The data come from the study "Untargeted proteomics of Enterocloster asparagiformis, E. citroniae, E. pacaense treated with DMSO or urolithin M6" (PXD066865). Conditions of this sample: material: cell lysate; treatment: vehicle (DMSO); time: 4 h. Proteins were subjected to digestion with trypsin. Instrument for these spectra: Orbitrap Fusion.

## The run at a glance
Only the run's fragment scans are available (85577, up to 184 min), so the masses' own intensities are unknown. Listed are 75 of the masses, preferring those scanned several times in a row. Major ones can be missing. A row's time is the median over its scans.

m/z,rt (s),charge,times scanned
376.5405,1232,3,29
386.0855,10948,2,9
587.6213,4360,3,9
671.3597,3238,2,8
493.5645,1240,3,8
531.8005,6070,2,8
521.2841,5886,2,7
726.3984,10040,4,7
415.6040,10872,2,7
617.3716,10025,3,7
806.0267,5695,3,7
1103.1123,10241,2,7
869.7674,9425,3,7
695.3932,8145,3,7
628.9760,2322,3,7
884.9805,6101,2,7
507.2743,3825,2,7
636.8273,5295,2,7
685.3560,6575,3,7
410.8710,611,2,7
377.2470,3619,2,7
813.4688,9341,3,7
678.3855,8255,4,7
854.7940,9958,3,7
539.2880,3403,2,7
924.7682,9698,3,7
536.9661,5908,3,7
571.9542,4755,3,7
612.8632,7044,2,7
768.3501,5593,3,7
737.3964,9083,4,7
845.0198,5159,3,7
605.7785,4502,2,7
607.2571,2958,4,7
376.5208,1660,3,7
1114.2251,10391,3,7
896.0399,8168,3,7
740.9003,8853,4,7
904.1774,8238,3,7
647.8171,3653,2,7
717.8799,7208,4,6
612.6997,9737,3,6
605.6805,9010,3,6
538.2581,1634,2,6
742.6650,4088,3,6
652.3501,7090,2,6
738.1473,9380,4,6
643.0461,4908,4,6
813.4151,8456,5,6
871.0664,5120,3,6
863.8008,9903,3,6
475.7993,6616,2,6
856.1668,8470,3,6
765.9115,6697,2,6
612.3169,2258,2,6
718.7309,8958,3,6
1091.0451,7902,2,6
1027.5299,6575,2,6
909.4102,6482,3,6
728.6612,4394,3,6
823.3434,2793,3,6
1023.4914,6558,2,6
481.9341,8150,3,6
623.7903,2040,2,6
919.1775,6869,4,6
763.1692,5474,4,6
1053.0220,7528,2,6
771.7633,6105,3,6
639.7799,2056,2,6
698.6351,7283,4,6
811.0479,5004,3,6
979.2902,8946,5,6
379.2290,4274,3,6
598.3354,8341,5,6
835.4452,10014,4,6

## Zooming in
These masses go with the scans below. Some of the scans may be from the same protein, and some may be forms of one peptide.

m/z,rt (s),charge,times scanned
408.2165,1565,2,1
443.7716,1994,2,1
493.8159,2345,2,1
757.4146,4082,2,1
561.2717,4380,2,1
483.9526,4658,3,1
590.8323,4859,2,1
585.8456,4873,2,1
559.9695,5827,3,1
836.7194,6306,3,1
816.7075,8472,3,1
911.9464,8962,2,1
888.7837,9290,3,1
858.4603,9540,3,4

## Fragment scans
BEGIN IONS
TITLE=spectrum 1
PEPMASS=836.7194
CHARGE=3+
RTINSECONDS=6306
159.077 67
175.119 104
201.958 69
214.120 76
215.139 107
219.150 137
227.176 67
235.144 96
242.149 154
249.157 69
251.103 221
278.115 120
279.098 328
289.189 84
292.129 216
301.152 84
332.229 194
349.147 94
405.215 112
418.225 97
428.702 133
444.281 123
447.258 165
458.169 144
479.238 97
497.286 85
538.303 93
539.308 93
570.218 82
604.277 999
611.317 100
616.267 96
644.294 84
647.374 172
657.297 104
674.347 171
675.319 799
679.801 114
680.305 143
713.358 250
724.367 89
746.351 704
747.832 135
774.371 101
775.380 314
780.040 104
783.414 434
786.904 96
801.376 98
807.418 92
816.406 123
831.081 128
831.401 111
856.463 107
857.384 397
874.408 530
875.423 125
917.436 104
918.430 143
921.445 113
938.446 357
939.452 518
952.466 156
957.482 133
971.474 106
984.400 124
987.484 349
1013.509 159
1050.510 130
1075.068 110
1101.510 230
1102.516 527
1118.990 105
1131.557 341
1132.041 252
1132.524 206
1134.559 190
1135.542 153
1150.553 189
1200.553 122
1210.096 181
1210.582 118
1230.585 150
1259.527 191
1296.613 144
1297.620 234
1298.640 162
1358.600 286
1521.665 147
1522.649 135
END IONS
Ions assigned:
289.189 y3 +AAK
604.277 y6 +PGC[+58.0055]
675.319 y7 +A
746.351 y8 +A
874.408 y9 +Q
987.484 y10 +L
1150.553 y11 +Y
1118.990 y20²⁺
159.077 b2 +GT
1259.527 b11
1358.600 b12 +V
679.801 b12²⁺
1521.665 b13 +Y
917.436 b16²⁺ +LQA
857.384 y9-NH3
405.215 int YLQ
458.169 int PGC[+58.0055]AA
680.305 b12²⁺ iso1
Candidates, best first:
- GTLDAC[+58.0055]EKYGYVYLQAAPGC[+58.0055]AAK [0.90]

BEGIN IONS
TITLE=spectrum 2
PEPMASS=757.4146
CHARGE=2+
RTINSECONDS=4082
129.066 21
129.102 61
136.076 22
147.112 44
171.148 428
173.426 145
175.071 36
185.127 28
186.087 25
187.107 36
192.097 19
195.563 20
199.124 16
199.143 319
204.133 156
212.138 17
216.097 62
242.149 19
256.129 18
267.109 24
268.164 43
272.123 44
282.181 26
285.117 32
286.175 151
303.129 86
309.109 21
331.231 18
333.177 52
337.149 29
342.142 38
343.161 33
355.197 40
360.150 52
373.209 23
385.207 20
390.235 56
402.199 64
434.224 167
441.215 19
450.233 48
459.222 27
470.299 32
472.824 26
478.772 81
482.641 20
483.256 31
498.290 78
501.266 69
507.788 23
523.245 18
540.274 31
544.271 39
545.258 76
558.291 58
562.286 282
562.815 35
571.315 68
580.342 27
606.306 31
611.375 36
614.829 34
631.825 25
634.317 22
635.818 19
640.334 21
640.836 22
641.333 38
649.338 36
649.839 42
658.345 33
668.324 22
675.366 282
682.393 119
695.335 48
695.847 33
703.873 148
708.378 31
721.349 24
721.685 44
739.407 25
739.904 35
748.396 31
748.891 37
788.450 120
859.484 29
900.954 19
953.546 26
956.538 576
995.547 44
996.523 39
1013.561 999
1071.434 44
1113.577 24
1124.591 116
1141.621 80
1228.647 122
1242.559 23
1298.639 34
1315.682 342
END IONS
Ions assigned:
147.112 y1 +K
204.133 y2 +G
333.177 y3 +E
434.224 y4 +T
562.286 y5 +Q
675.366 y6 +I
788.450 y7 +L
859.484 y8 +A
956.538 y9 +P
478.772 y9²⁺
1013.561 y10 +G
1141.621 y11 +Q
571.315 y11²⁺
1228.647 y12 +S
614.829 y12²⁺
1315.682 y13 +S
658.345 y13²⁺
199.143 b2 +VV
286.175 b3 +S
373.209 b4 +S
501.266 b5 +Q
558.291 b6 +G
129.102 y1-H2O
187.107 y2-NH3
544.271 y5-H2O
545.258 y5-NH3
995.547 y10-H2O
996.523 y10-NH3
1124.591 y11-NH3
649.338 y13-H2O²⁺
649.839 y13-NH3²⁺
268.164 b3-H2O
355.197 b4-H2O
483.256 b5-H2O
540.274 b6-H2O
171.148 a2
748.891 prec-NH3²⁺
175.071 int SS
185.127 int AL
186.087 int QG
216.097 int SQ
242.149 int IQ
282.181 int PAL
285.117 int SSQ-H2O
303.129 int SSQ
360.150 int SSQG
402.199 int VSSQ
Candidates, best first:
- VVSSQGPALIQTEGK [0.99]

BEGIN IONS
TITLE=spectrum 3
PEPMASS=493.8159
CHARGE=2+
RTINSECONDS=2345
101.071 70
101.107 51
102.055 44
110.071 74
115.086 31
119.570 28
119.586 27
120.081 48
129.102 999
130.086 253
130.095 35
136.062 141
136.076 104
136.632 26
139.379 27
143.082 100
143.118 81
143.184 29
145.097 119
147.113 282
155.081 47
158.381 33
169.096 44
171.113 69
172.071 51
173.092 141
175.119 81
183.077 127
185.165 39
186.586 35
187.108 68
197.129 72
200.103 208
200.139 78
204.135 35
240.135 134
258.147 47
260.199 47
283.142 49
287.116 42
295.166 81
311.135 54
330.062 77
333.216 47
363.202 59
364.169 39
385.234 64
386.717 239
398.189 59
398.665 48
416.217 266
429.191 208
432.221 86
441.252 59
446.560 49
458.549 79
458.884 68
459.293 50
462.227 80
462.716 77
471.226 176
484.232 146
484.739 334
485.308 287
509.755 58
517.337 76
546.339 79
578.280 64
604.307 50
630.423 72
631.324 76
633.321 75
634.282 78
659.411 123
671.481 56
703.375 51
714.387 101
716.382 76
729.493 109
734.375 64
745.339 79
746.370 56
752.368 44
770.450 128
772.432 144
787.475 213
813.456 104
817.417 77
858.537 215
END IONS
Ions assigned:
147.113 y1 +K
517.337 y4 +ELK
630.423 y5 +I
729.493 y6 +V
858.537 y7 +E
258.147 b2 +KE
129.102 y1-H2O
130.086 y1-NH3
240.135 b2-H2O
101.107 a1
485.308 prec-NH3²⁺
102.055 imm E
Candidates, best first:
- KEVIELKK [0.50]
- KEVLSGLLK [0.30]

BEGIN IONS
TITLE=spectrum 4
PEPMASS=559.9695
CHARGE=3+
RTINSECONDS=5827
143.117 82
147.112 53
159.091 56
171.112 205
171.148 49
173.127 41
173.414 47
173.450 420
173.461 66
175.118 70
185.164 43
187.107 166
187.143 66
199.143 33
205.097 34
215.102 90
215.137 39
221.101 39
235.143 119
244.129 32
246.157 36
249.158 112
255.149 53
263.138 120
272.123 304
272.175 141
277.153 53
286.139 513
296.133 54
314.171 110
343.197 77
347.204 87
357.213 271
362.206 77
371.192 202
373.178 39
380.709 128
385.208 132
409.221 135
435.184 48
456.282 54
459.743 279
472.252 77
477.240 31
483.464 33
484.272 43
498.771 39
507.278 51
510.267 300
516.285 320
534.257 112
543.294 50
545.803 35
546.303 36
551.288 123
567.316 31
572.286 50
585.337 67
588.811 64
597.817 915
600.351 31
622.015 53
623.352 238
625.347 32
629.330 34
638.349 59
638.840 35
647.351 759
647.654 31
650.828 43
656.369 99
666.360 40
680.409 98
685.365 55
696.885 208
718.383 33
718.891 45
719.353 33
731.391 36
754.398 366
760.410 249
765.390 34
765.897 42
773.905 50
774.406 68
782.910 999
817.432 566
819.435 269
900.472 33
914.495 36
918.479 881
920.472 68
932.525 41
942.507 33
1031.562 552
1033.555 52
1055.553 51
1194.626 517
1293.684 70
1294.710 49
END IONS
Ions assigned:
175.118 y1 +R
246.157 y2 +A
347.204 y3 +T
510.267 y4 +Y
623.352 y5 +I
380.709 y6²⁺ +H
817.432 y7 +G
409.221 y7²⁺
459.743 y8²⁺ +T
1031.562 y9 +L
516.285 y9²⁺
1194.626 y10 +Y
597.817 y10²⁺
1293.684 y11 +V
696.885 y12²⁺ +V
754.398 y13²⁺ +D
782.910 y14²⁺ +G
171.112 b2 +IG
286.139 b3 +D
385.208 b4 +V
484.272 b5 +V
1055.553 b10
666.360 b12²⁺ +IY
507.278 y9-H2O²⁺
588.811 y10-H2O²⁺
638.349 y11-H2O²⁺
638.840 y11-NH3²⁺
773.905 y14-H2O²⁺
629.330 b6-H2O
900.472 b9-H2O
143.117 a2
357.213 a4
456.282 a5
171.148 int VV-CO
187.107 int DV-CO
187.143 int LT-CO
199.143 int VV
215.102 int DV
215.137 int LT
235.143 int VY-CO
249.158 int YL-CO
263.138 int VY
272.123 int GDV
277.153 int YL
296.133 int TGH
314.171 int DVV
362.206 int VVY
371.192 int GDVV
774.406 y14-H2O²⁺ iso1
Candidates, best first:
- IGDVVYLTGHIYTAR [0.99]

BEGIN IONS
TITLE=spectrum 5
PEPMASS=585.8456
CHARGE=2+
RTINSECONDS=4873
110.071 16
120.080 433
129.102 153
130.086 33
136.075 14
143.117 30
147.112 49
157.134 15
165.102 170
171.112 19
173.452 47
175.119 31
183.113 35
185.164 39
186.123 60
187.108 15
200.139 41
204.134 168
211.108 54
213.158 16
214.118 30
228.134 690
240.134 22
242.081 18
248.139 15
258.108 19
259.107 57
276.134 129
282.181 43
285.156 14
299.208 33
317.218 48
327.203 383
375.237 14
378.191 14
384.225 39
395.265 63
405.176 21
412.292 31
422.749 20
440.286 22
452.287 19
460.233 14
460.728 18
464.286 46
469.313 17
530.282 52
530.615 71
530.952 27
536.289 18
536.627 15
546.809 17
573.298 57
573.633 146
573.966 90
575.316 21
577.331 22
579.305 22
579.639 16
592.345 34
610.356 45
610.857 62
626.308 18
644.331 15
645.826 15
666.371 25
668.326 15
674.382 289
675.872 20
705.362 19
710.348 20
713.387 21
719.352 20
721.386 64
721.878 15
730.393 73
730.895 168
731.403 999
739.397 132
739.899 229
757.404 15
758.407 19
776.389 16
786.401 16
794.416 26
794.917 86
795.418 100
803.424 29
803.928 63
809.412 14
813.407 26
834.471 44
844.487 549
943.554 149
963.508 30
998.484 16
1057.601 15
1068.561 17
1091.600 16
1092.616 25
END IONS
Ions assigned:
175.119 y1 +R
375.237 y3 +SI
577.331 y5 +TT
674.382 y6 +P
731.403 y7 +G
844.487 y8 +I
422.749 y8²⁺
943.554 y9 +V
1057.601 y10 +N
228.134 b2 +LN
327.203 b3 +V
440.286 b4 +I
713.387 y7-H2O
211.108 b2-NH3
200.139 a2
299.208 a3
412.292 a4
143.117 int IG-CO
171.112 int IG
185.164 int VI-CO
186.123 int NV-CO
213.158 int VI
214.118 int NV
384.225 int NVIG
Candidates, best first:
- LNVIGPTTSIR [0.99]
Probable co-eluting peptide: FQEEKKELEQFIGK (3+), giving y1 147.112, y2 204.134, b2 276.134, y3 317.218, b3 405.176, y4 464.286, y5 592.345, y6 721.386, y7 834.471, y8 963.508

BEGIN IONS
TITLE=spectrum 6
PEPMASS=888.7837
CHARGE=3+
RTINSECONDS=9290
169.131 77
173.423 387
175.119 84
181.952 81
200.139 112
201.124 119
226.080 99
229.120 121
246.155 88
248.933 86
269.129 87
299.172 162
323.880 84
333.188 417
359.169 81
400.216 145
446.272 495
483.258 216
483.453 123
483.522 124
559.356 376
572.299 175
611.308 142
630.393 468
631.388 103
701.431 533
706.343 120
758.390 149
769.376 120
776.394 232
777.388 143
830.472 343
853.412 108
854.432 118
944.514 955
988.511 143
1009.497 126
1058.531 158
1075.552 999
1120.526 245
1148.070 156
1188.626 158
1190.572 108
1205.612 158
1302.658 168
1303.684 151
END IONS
Ions assigned:
175.119 y1 +R
246.155 y2 +A
333.188 y3 +S
446.272 y4 +L
559.356 y5 +I
630.393 y6 +A
701.431 y7 +A
830.472 y8 +E
944.514 y9 +N
1075.552 y10 +M
299.172 b3 +VAQ
400.216 b4 +T
572.299 b6 +TA
776.394 b8 +GF
1120.526 b12
1058.531 y10-NH3
1009.497 y19-H2O²⁺
483.258 b5-H2O
611.308 b7-H2O
758.390 b8-H2O
201.124 int LS
229.120 int DL
Candidates, best first:
- VAQTTAGFTGADLENLMNEAAILSAR [0.99]

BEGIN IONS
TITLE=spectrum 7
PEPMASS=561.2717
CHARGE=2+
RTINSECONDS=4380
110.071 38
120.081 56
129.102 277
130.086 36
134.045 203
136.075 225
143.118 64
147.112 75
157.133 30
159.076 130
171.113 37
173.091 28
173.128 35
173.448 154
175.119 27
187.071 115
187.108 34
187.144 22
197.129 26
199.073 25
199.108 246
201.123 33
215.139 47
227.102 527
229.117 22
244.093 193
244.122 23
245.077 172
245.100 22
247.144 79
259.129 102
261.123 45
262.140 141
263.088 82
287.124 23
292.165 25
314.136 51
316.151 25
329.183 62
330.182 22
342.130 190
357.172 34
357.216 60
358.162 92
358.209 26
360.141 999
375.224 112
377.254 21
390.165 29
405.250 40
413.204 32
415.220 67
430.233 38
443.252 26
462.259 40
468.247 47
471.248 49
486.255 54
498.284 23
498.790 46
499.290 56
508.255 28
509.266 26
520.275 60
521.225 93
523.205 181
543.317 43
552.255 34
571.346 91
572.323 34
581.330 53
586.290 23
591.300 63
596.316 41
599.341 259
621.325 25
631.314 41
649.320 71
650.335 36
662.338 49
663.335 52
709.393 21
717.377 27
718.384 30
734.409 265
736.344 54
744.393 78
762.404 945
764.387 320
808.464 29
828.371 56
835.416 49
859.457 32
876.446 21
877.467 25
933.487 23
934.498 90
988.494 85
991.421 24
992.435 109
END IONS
Ions assigned:
134.045 y1 +D
263.088 y2 +E
360.141 y3 +P
523.205 y4 +Y
357.216 b3 +KLD
486.255 b4 +E
599.341 b5 +I
762.404 b6 +Y
859.457 b7 +P
430.233 b7²⁺
988.494 b8 +E
245.077 y2-H2O
342.130 y3-H2O
468.247 b4-H2O
581.330 b5-H2O
744.393 b6-H2O
571.346 a5
734.409 a6
199.108 int PE-CO
201.123 int LD-CO
227.102 int PE
229.117 int LD
261.123 int YP
358.162 int LDE
390.165 int YPE
471.248 int LDEI
521.225 int DEIY
136.075 imm Y
Candidates, best first:
- KLDEIYPED [0.99]

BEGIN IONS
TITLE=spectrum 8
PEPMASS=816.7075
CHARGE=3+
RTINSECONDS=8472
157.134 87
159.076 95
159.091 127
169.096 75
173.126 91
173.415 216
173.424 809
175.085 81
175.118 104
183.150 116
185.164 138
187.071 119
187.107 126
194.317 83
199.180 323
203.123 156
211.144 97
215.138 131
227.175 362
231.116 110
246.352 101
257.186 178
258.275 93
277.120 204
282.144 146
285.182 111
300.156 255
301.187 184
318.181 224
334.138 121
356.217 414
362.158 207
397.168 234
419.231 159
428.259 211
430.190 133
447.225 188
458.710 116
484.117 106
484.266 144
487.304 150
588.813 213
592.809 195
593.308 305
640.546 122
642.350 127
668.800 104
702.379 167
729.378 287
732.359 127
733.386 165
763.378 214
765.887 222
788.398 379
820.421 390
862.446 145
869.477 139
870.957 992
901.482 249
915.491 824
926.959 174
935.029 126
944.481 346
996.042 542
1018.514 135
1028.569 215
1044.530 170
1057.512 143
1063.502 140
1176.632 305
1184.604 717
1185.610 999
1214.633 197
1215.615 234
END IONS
Ions assigned: -
Candidates, best first: none found

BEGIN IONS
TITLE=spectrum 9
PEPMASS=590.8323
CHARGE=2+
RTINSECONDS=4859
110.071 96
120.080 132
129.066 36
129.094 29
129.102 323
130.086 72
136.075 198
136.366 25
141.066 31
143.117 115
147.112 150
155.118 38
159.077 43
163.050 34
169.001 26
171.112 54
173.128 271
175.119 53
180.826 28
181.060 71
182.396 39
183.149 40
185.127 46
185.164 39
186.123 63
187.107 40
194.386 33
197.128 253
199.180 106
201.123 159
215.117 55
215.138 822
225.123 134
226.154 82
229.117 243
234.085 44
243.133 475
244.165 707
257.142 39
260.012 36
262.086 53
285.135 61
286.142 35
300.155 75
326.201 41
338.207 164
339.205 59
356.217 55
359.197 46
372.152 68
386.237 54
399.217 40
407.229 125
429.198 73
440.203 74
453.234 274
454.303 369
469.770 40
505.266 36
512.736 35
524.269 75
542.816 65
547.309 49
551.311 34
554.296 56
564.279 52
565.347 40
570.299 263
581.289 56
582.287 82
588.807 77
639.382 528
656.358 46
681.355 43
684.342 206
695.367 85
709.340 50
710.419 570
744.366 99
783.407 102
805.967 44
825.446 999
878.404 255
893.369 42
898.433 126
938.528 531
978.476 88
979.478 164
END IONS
Ions assigned:
147.112 y1 +K
244.165 y2 +P
454.303 y4 +PL
639.382 y6 +GQ
710.419 y7 +A
825.446 y8 +D
938.528 y9 +L
469.770 y9²⁺
243.133 b2 +EL
356.217 b3 +L
129.102 y1-H2O
130.086 y1-NH3
226.154 y2-H2O
225.123 b2-H2O
338.207 b3-H2O
453.234 b4-H2O
524.269 b5-H2O
581.289 b6-H2O
215.138 a2
129.066 int AG
201.123 int LD-CO
229.117 int LD
300.155 int LDA
339.205 int QPL
372.152 int DAGQ
Candidates, best first:
- ELLDAGQPLPK [0.99]

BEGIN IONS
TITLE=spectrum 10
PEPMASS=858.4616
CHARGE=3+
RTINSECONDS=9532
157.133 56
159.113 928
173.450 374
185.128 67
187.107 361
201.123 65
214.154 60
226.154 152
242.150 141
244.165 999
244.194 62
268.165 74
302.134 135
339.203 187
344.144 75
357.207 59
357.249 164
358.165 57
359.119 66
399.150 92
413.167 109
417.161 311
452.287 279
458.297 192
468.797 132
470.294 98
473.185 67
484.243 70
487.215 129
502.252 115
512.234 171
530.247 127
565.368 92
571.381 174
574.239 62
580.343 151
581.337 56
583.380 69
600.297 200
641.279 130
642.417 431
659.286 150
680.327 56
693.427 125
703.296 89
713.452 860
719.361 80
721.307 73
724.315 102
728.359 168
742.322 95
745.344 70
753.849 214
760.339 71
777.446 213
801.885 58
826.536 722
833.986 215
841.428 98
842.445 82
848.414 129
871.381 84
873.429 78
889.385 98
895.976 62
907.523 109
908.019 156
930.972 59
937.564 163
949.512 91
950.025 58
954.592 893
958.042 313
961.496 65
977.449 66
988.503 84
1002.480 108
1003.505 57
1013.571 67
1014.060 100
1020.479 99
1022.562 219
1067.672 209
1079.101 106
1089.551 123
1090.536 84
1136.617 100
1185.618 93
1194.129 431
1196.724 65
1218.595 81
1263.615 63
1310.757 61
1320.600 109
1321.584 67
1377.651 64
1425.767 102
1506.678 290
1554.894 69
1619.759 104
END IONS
Ions assigned:
244.165 y2 +PK
357.249 y3 +I
458.297 y4 +T
571.381 y5 +L
642.417 y6 +A
713.452 y7 +A
826.536 y8 +I
954.592 y9 +Q
1067.672 y10 +I
1196.724 y11 +E
1310.757 y12 +N
1425.767 y13 +D
777.446 y14²⁺ +K
833.986 y15²⁺ +I
907.523 y16²⁺ +F
958.042 y17²⁺ +T
1022.562 y18²⁺ +E
1079.101 y19²⁺ +L
1136.617 y20²⁺ +D
1194.129 y21²⁺ +D
187.107 b2 +SV
302.134 b3 +D
417.161 b4 +D
530.247 b5 +L
659.286 b6 +E
760.339 b7 +T
1020.479 b9 +FI
1263.615 b11 +KD
1377.651 b12 +N
1506.678 b13 +E
753.849 b13²⁺
1619.759 b14 +I
930.972 b16²⁺ +QI
226.154 y2-H2O
937.564 y9-NH3
468.797 y9-H2O²⁺
1013.571 y18-H2O²⁺
1014.060 y18-NH3²⁺
1185.618 y21-NH3²⁺
399.150 b4-H2O
512.234 b5-H2O
641.279 b6-H2O
742.322 b7-H2O
889.385 b8-H2O
1002.480 b9-H2O
680.327 b12-H2O²⁺
745.344 b13-NH3²⁺
801.885 b14-NH3²⁺
159.113 a2
502.252 a5
157.133 int IA-CO
185.128 int IA
214.154 int IQ-CO
242.150 int IQ
344.144 int DDL
359.119 int DNE
473.185 int DDLE
487.215 int KDNE
908.019 y16²⁺ iso1
Candidates, best first:
- SVDDLETFIKDNEIQIAALTIPK [0.99]

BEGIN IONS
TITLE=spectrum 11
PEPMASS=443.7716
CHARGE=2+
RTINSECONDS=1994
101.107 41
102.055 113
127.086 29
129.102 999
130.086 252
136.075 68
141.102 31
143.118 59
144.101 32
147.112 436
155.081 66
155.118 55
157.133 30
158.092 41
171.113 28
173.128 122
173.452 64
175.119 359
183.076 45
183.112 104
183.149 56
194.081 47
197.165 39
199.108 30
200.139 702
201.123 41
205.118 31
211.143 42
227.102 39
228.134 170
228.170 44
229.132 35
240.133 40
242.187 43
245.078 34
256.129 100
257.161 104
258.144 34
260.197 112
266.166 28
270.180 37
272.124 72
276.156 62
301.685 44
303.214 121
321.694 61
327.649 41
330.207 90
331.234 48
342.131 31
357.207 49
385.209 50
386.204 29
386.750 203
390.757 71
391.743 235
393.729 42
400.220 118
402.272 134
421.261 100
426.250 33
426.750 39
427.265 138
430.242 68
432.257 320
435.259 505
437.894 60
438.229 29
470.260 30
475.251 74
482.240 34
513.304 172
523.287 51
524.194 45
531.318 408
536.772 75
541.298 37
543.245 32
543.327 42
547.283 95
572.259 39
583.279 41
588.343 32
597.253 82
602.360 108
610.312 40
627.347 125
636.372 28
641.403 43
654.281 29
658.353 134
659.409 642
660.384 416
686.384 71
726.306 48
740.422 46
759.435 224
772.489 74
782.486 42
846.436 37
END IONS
Ions assigned:
147.112 y1 +K
260.197 y2 +L
331.234 y3 +A
402.272 y4 +A
531.318 y5 +E
659.409 y6 +K
330.207 y6²⁺
772.489 y7 +L
386.750 y7²⁺
228.134 b2 +NL
627.347 b6
740.422 b7 +L
129.102 y1-H2O
130.086 y1-NH3
242.187 y2-H2O
513.304 y5-H2O
641.403 y6-H2O
321.694 y6-NH3²⁺
200.139 a2
435.259 prec-NH3²⁺
272.124 int EAA
385.209 int EAAL
400.220 int KEAA
101.107 imm K
102.055 imm E
Candidates, best first:
- NLKEAALK [0.99]

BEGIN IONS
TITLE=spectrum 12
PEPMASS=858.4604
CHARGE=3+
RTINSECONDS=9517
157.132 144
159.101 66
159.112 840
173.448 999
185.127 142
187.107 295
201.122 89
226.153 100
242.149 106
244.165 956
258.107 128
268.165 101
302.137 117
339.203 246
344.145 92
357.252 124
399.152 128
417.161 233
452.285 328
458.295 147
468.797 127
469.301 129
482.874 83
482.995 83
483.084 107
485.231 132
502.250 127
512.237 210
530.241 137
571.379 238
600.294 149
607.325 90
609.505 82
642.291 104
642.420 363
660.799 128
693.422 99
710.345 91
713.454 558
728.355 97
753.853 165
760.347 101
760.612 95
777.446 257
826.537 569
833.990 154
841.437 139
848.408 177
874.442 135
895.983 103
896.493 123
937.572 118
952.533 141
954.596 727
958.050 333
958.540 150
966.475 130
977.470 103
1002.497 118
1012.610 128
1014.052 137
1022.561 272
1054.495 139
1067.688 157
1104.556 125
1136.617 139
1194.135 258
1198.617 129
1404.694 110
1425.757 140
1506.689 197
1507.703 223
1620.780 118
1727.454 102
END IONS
The same precursor as scan 10 and at about the same time. The peaks in common include that scan's y9, y10, y14²⁺, y15²⁺, y17²⁺, y18²⁺, y20²⁺ and y21²⁺.
Ions assigned:
244.165 y2 +PK
357.252 y3 +I
458.295 y4 +T
571.379 y5 +L
642.420 y6 +A
713.454 y7 +A
826.537 y8 +I
954.596 y9 +Q
1067.688 y10 +I
777.446 y14²⁺
833.990 y15²⁺ +I
958.050 y17²⁺ +TF
1022.561 y18²⁺ +E
1136.617 y20²⁺ +DL
1194.135 y21²⁺ +D
187.107 b2 +SV
302.137 b3 +D
417.161 b4 +D
530.241 b5 +L
760.347 b7 +ET
1506.689 b13
753.853 b13²⁺
966.475 b17²⁺
226.153 y2-H2O
937.572 y9-NH3
468.797 y9-H2O²⁺
1014.052 y18-NH3²⁺
399.152 b4-H2O
512.237 b5-H2O
159.112 a2
502.250 a5
157.132 int IA-CO
185.127 int IA
242.149 int IQ
344.145 int DDL
485.231 int NEIQ
469.301 y9-H2O²⁺ iso1
1507.703 b13 iso1
Candidates, best first:
- SVDDLETFIKDNEIQIAALTIPK [0.99]

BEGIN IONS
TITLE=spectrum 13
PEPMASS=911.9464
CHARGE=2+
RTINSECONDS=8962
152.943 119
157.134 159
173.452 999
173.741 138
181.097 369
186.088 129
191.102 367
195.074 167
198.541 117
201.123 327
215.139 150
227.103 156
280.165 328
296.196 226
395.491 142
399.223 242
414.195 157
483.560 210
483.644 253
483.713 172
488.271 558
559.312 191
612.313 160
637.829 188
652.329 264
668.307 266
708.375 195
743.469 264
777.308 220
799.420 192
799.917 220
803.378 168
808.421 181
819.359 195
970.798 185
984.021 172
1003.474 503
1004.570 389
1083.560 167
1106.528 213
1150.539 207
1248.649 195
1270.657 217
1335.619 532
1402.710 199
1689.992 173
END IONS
Ions assigned:
191.102 y2 +TA
488.271 y5 +PTV
559.312 y6 +A
414.195 b4
819.359 b7 +EFE
1003.474 b9 +AL
1150.539 b10 +F
1335.619 b12 +NA
399.223 int PTVT
Candidates, best first:
- IGQDEFEALFNAPTVTA [0.90]

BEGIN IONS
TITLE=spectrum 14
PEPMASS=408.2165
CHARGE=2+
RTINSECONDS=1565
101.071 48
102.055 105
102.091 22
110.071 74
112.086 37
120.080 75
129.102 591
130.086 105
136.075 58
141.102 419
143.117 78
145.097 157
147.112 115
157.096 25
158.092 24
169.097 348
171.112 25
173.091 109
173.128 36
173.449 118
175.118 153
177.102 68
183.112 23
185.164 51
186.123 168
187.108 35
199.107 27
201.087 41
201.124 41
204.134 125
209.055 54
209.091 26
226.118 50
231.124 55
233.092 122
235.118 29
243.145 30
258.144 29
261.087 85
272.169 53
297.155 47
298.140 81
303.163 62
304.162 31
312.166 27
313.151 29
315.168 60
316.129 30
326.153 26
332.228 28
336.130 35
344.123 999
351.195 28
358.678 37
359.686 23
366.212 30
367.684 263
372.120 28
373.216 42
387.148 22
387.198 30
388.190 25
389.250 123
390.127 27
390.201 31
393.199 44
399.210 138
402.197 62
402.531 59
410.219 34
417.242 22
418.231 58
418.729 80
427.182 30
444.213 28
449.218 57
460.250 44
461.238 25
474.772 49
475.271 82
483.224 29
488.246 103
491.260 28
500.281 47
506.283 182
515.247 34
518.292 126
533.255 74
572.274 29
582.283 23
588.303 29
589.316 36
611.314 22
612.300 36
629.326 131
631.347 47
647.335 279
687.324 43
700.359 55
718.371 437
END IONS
Ions assigned: -
Candidates, best first: unassigned

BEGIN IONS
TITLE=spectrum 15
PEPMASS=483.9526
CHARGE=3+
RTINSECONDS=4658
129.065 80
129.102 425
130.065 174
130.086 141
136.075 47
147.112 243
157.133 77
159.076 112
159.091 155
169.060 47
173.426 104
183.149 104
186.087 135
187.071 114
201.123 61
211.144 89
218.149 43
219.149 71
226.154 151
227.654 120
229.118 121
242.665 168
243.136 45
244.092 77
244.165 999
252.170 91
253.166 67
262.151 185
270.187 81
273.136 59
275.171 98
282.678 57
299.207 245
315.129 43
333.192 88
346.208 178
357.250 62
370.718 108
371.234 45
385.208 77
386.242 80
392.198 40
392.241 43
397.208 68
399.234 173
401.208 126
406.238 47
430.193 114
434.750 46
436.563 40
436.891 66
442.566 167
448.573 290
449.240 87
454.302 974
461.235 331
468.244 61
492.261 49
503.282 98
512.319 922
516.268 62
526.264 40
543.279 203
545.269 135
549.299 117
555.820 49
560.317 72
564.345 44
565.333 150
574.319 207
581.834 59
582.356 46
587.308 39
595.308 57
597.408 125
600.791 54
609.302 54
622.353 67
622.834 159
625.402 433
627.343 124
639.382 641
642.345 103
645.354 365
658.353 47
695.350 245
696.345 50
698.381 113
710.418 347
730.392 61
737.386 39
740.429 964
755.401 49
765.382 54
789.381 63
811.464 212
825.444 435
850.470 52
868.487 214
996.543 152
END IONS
Compared with scan 9, the neutral mass is about 269.19 Da heavier. Recurring here: that scan's y1, y2, y4, y6, y7 and y8. Shifted by that mass: that scan's b2 to 512.319 (b4 here), b3 to 625.402 (b5 here).
Ions assigned:
147.112 y1 +K
244.165 y2 +P
357.250 y3 +L
454.302 y4 +P
227.654 y4²⁺
582.356 y5 +Q
639.382 y6 +G
710.418 y7 +A
825.444 y8 +D
399.234 b3 +IRE
512.319 b4 +L
625.402 b5 +L
740.429 b6 +D
370.718 b6²⁺
811.464 b7 +A
406.238 b7²⁺
868.487 b8 +G
434.750 b8²⁺
996.543 b9 +Q
129.102 y1-H2O
130.086 y1-NH3
226.154 y2-H2O
565.333 y5-NH3
622.353 y6-NH3
253.166 b2-NH3
850.470 b8-H2O
597.408 a5
129.065 int AG
159.076 int DA-CO
183.149 int PL-CO
186.087 int GQ
187.071 int DA
201.123 int LD-CO
211.144 int PL
229.118 int LD
243.136 int EL
244.092 int DAG
Candidates, best first:
- IRELLDAGQPLPK [0.99]

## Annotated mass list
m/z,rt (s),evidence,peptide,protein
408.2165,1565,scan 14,unlabelled,-
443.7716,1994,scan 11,NLKEAALK,"Hydrolyase, tartrate beta subunit/fumarate domain protein, Fe-S type (C0CW47)"
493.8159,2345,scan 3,KEVIELKK (uncertain),"rpsB, if the peptide is right"
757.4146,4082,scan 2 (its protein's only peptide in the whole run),VVSSQGPALIQTEGK,Uncharacterized protein (C0CX30) (rests on one peptide)
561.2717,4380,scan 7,KLDEIYPED,"Hydrolyase, tartrate beta subunit/fumarate domain protein, Fe-S type (C0CW47)"
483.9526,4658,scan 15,IRELLDAGQPLPK,"Hydrolyase, tartrate beta subunit/fumarate domain protein, Fe-S type (C0CW47)"
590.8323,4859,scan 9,ELLDAGQPLPK,"Hydrolyase, tartrate beta subunit/fumarate domain protein, Fe-S type (C0CW47)"
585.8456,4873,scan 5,LNVIGPTTSIR,"Hydrolyase, tartrate beta subunit/fumarate domain protein, Fe-S type (C0CW47)"
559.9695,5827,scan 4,IGDVVYLTGHIYTAR,"Hydrolyase, tartrate beta subunit/fumarate domain protein, Fe-S type (C0CW47)"
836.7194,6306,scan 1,GTLDAC[+58.0055]EKYGYVYLQAAPGC[+58.0055]AAK,"Hydrolyase, tartrate beta subunit/fumarate domain protein, Fe-S type (C0CW47)"
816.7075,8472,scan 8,unlabelled,-
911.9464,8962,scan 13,IGQDEFEALFNAPTVTA,ftsH
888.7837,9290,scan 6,VAQTTAGFTGADLENLMNEAAILSAR,ftsH
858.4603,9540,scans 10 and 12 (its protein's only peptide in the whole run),SVDDLETFIKDNEIQIAALTIPK,rex (rests on one peptide)

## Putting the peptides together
- Scans 1, 4, 5, 7, 9, 11 and 15: 7 peptides of Hydrolyase, tartrate beta subunit/fumarate domain protein, Fe-S type (CLOSTASPAR_01201, C0CW47, [Clostridium] asparagiforme). These scans cover residues 20-34, 41-53, 77-87, 112-134 and 181-197 of its 197 residues.
- Scans 6 and 13: 2 peptides of ATP-dependent zinc metalloprotease FtsH (ftsH, C0DBI5, [Clostridium] asparagiforme). These scans cover residues 345-370 and 579-595 of its 595 residues.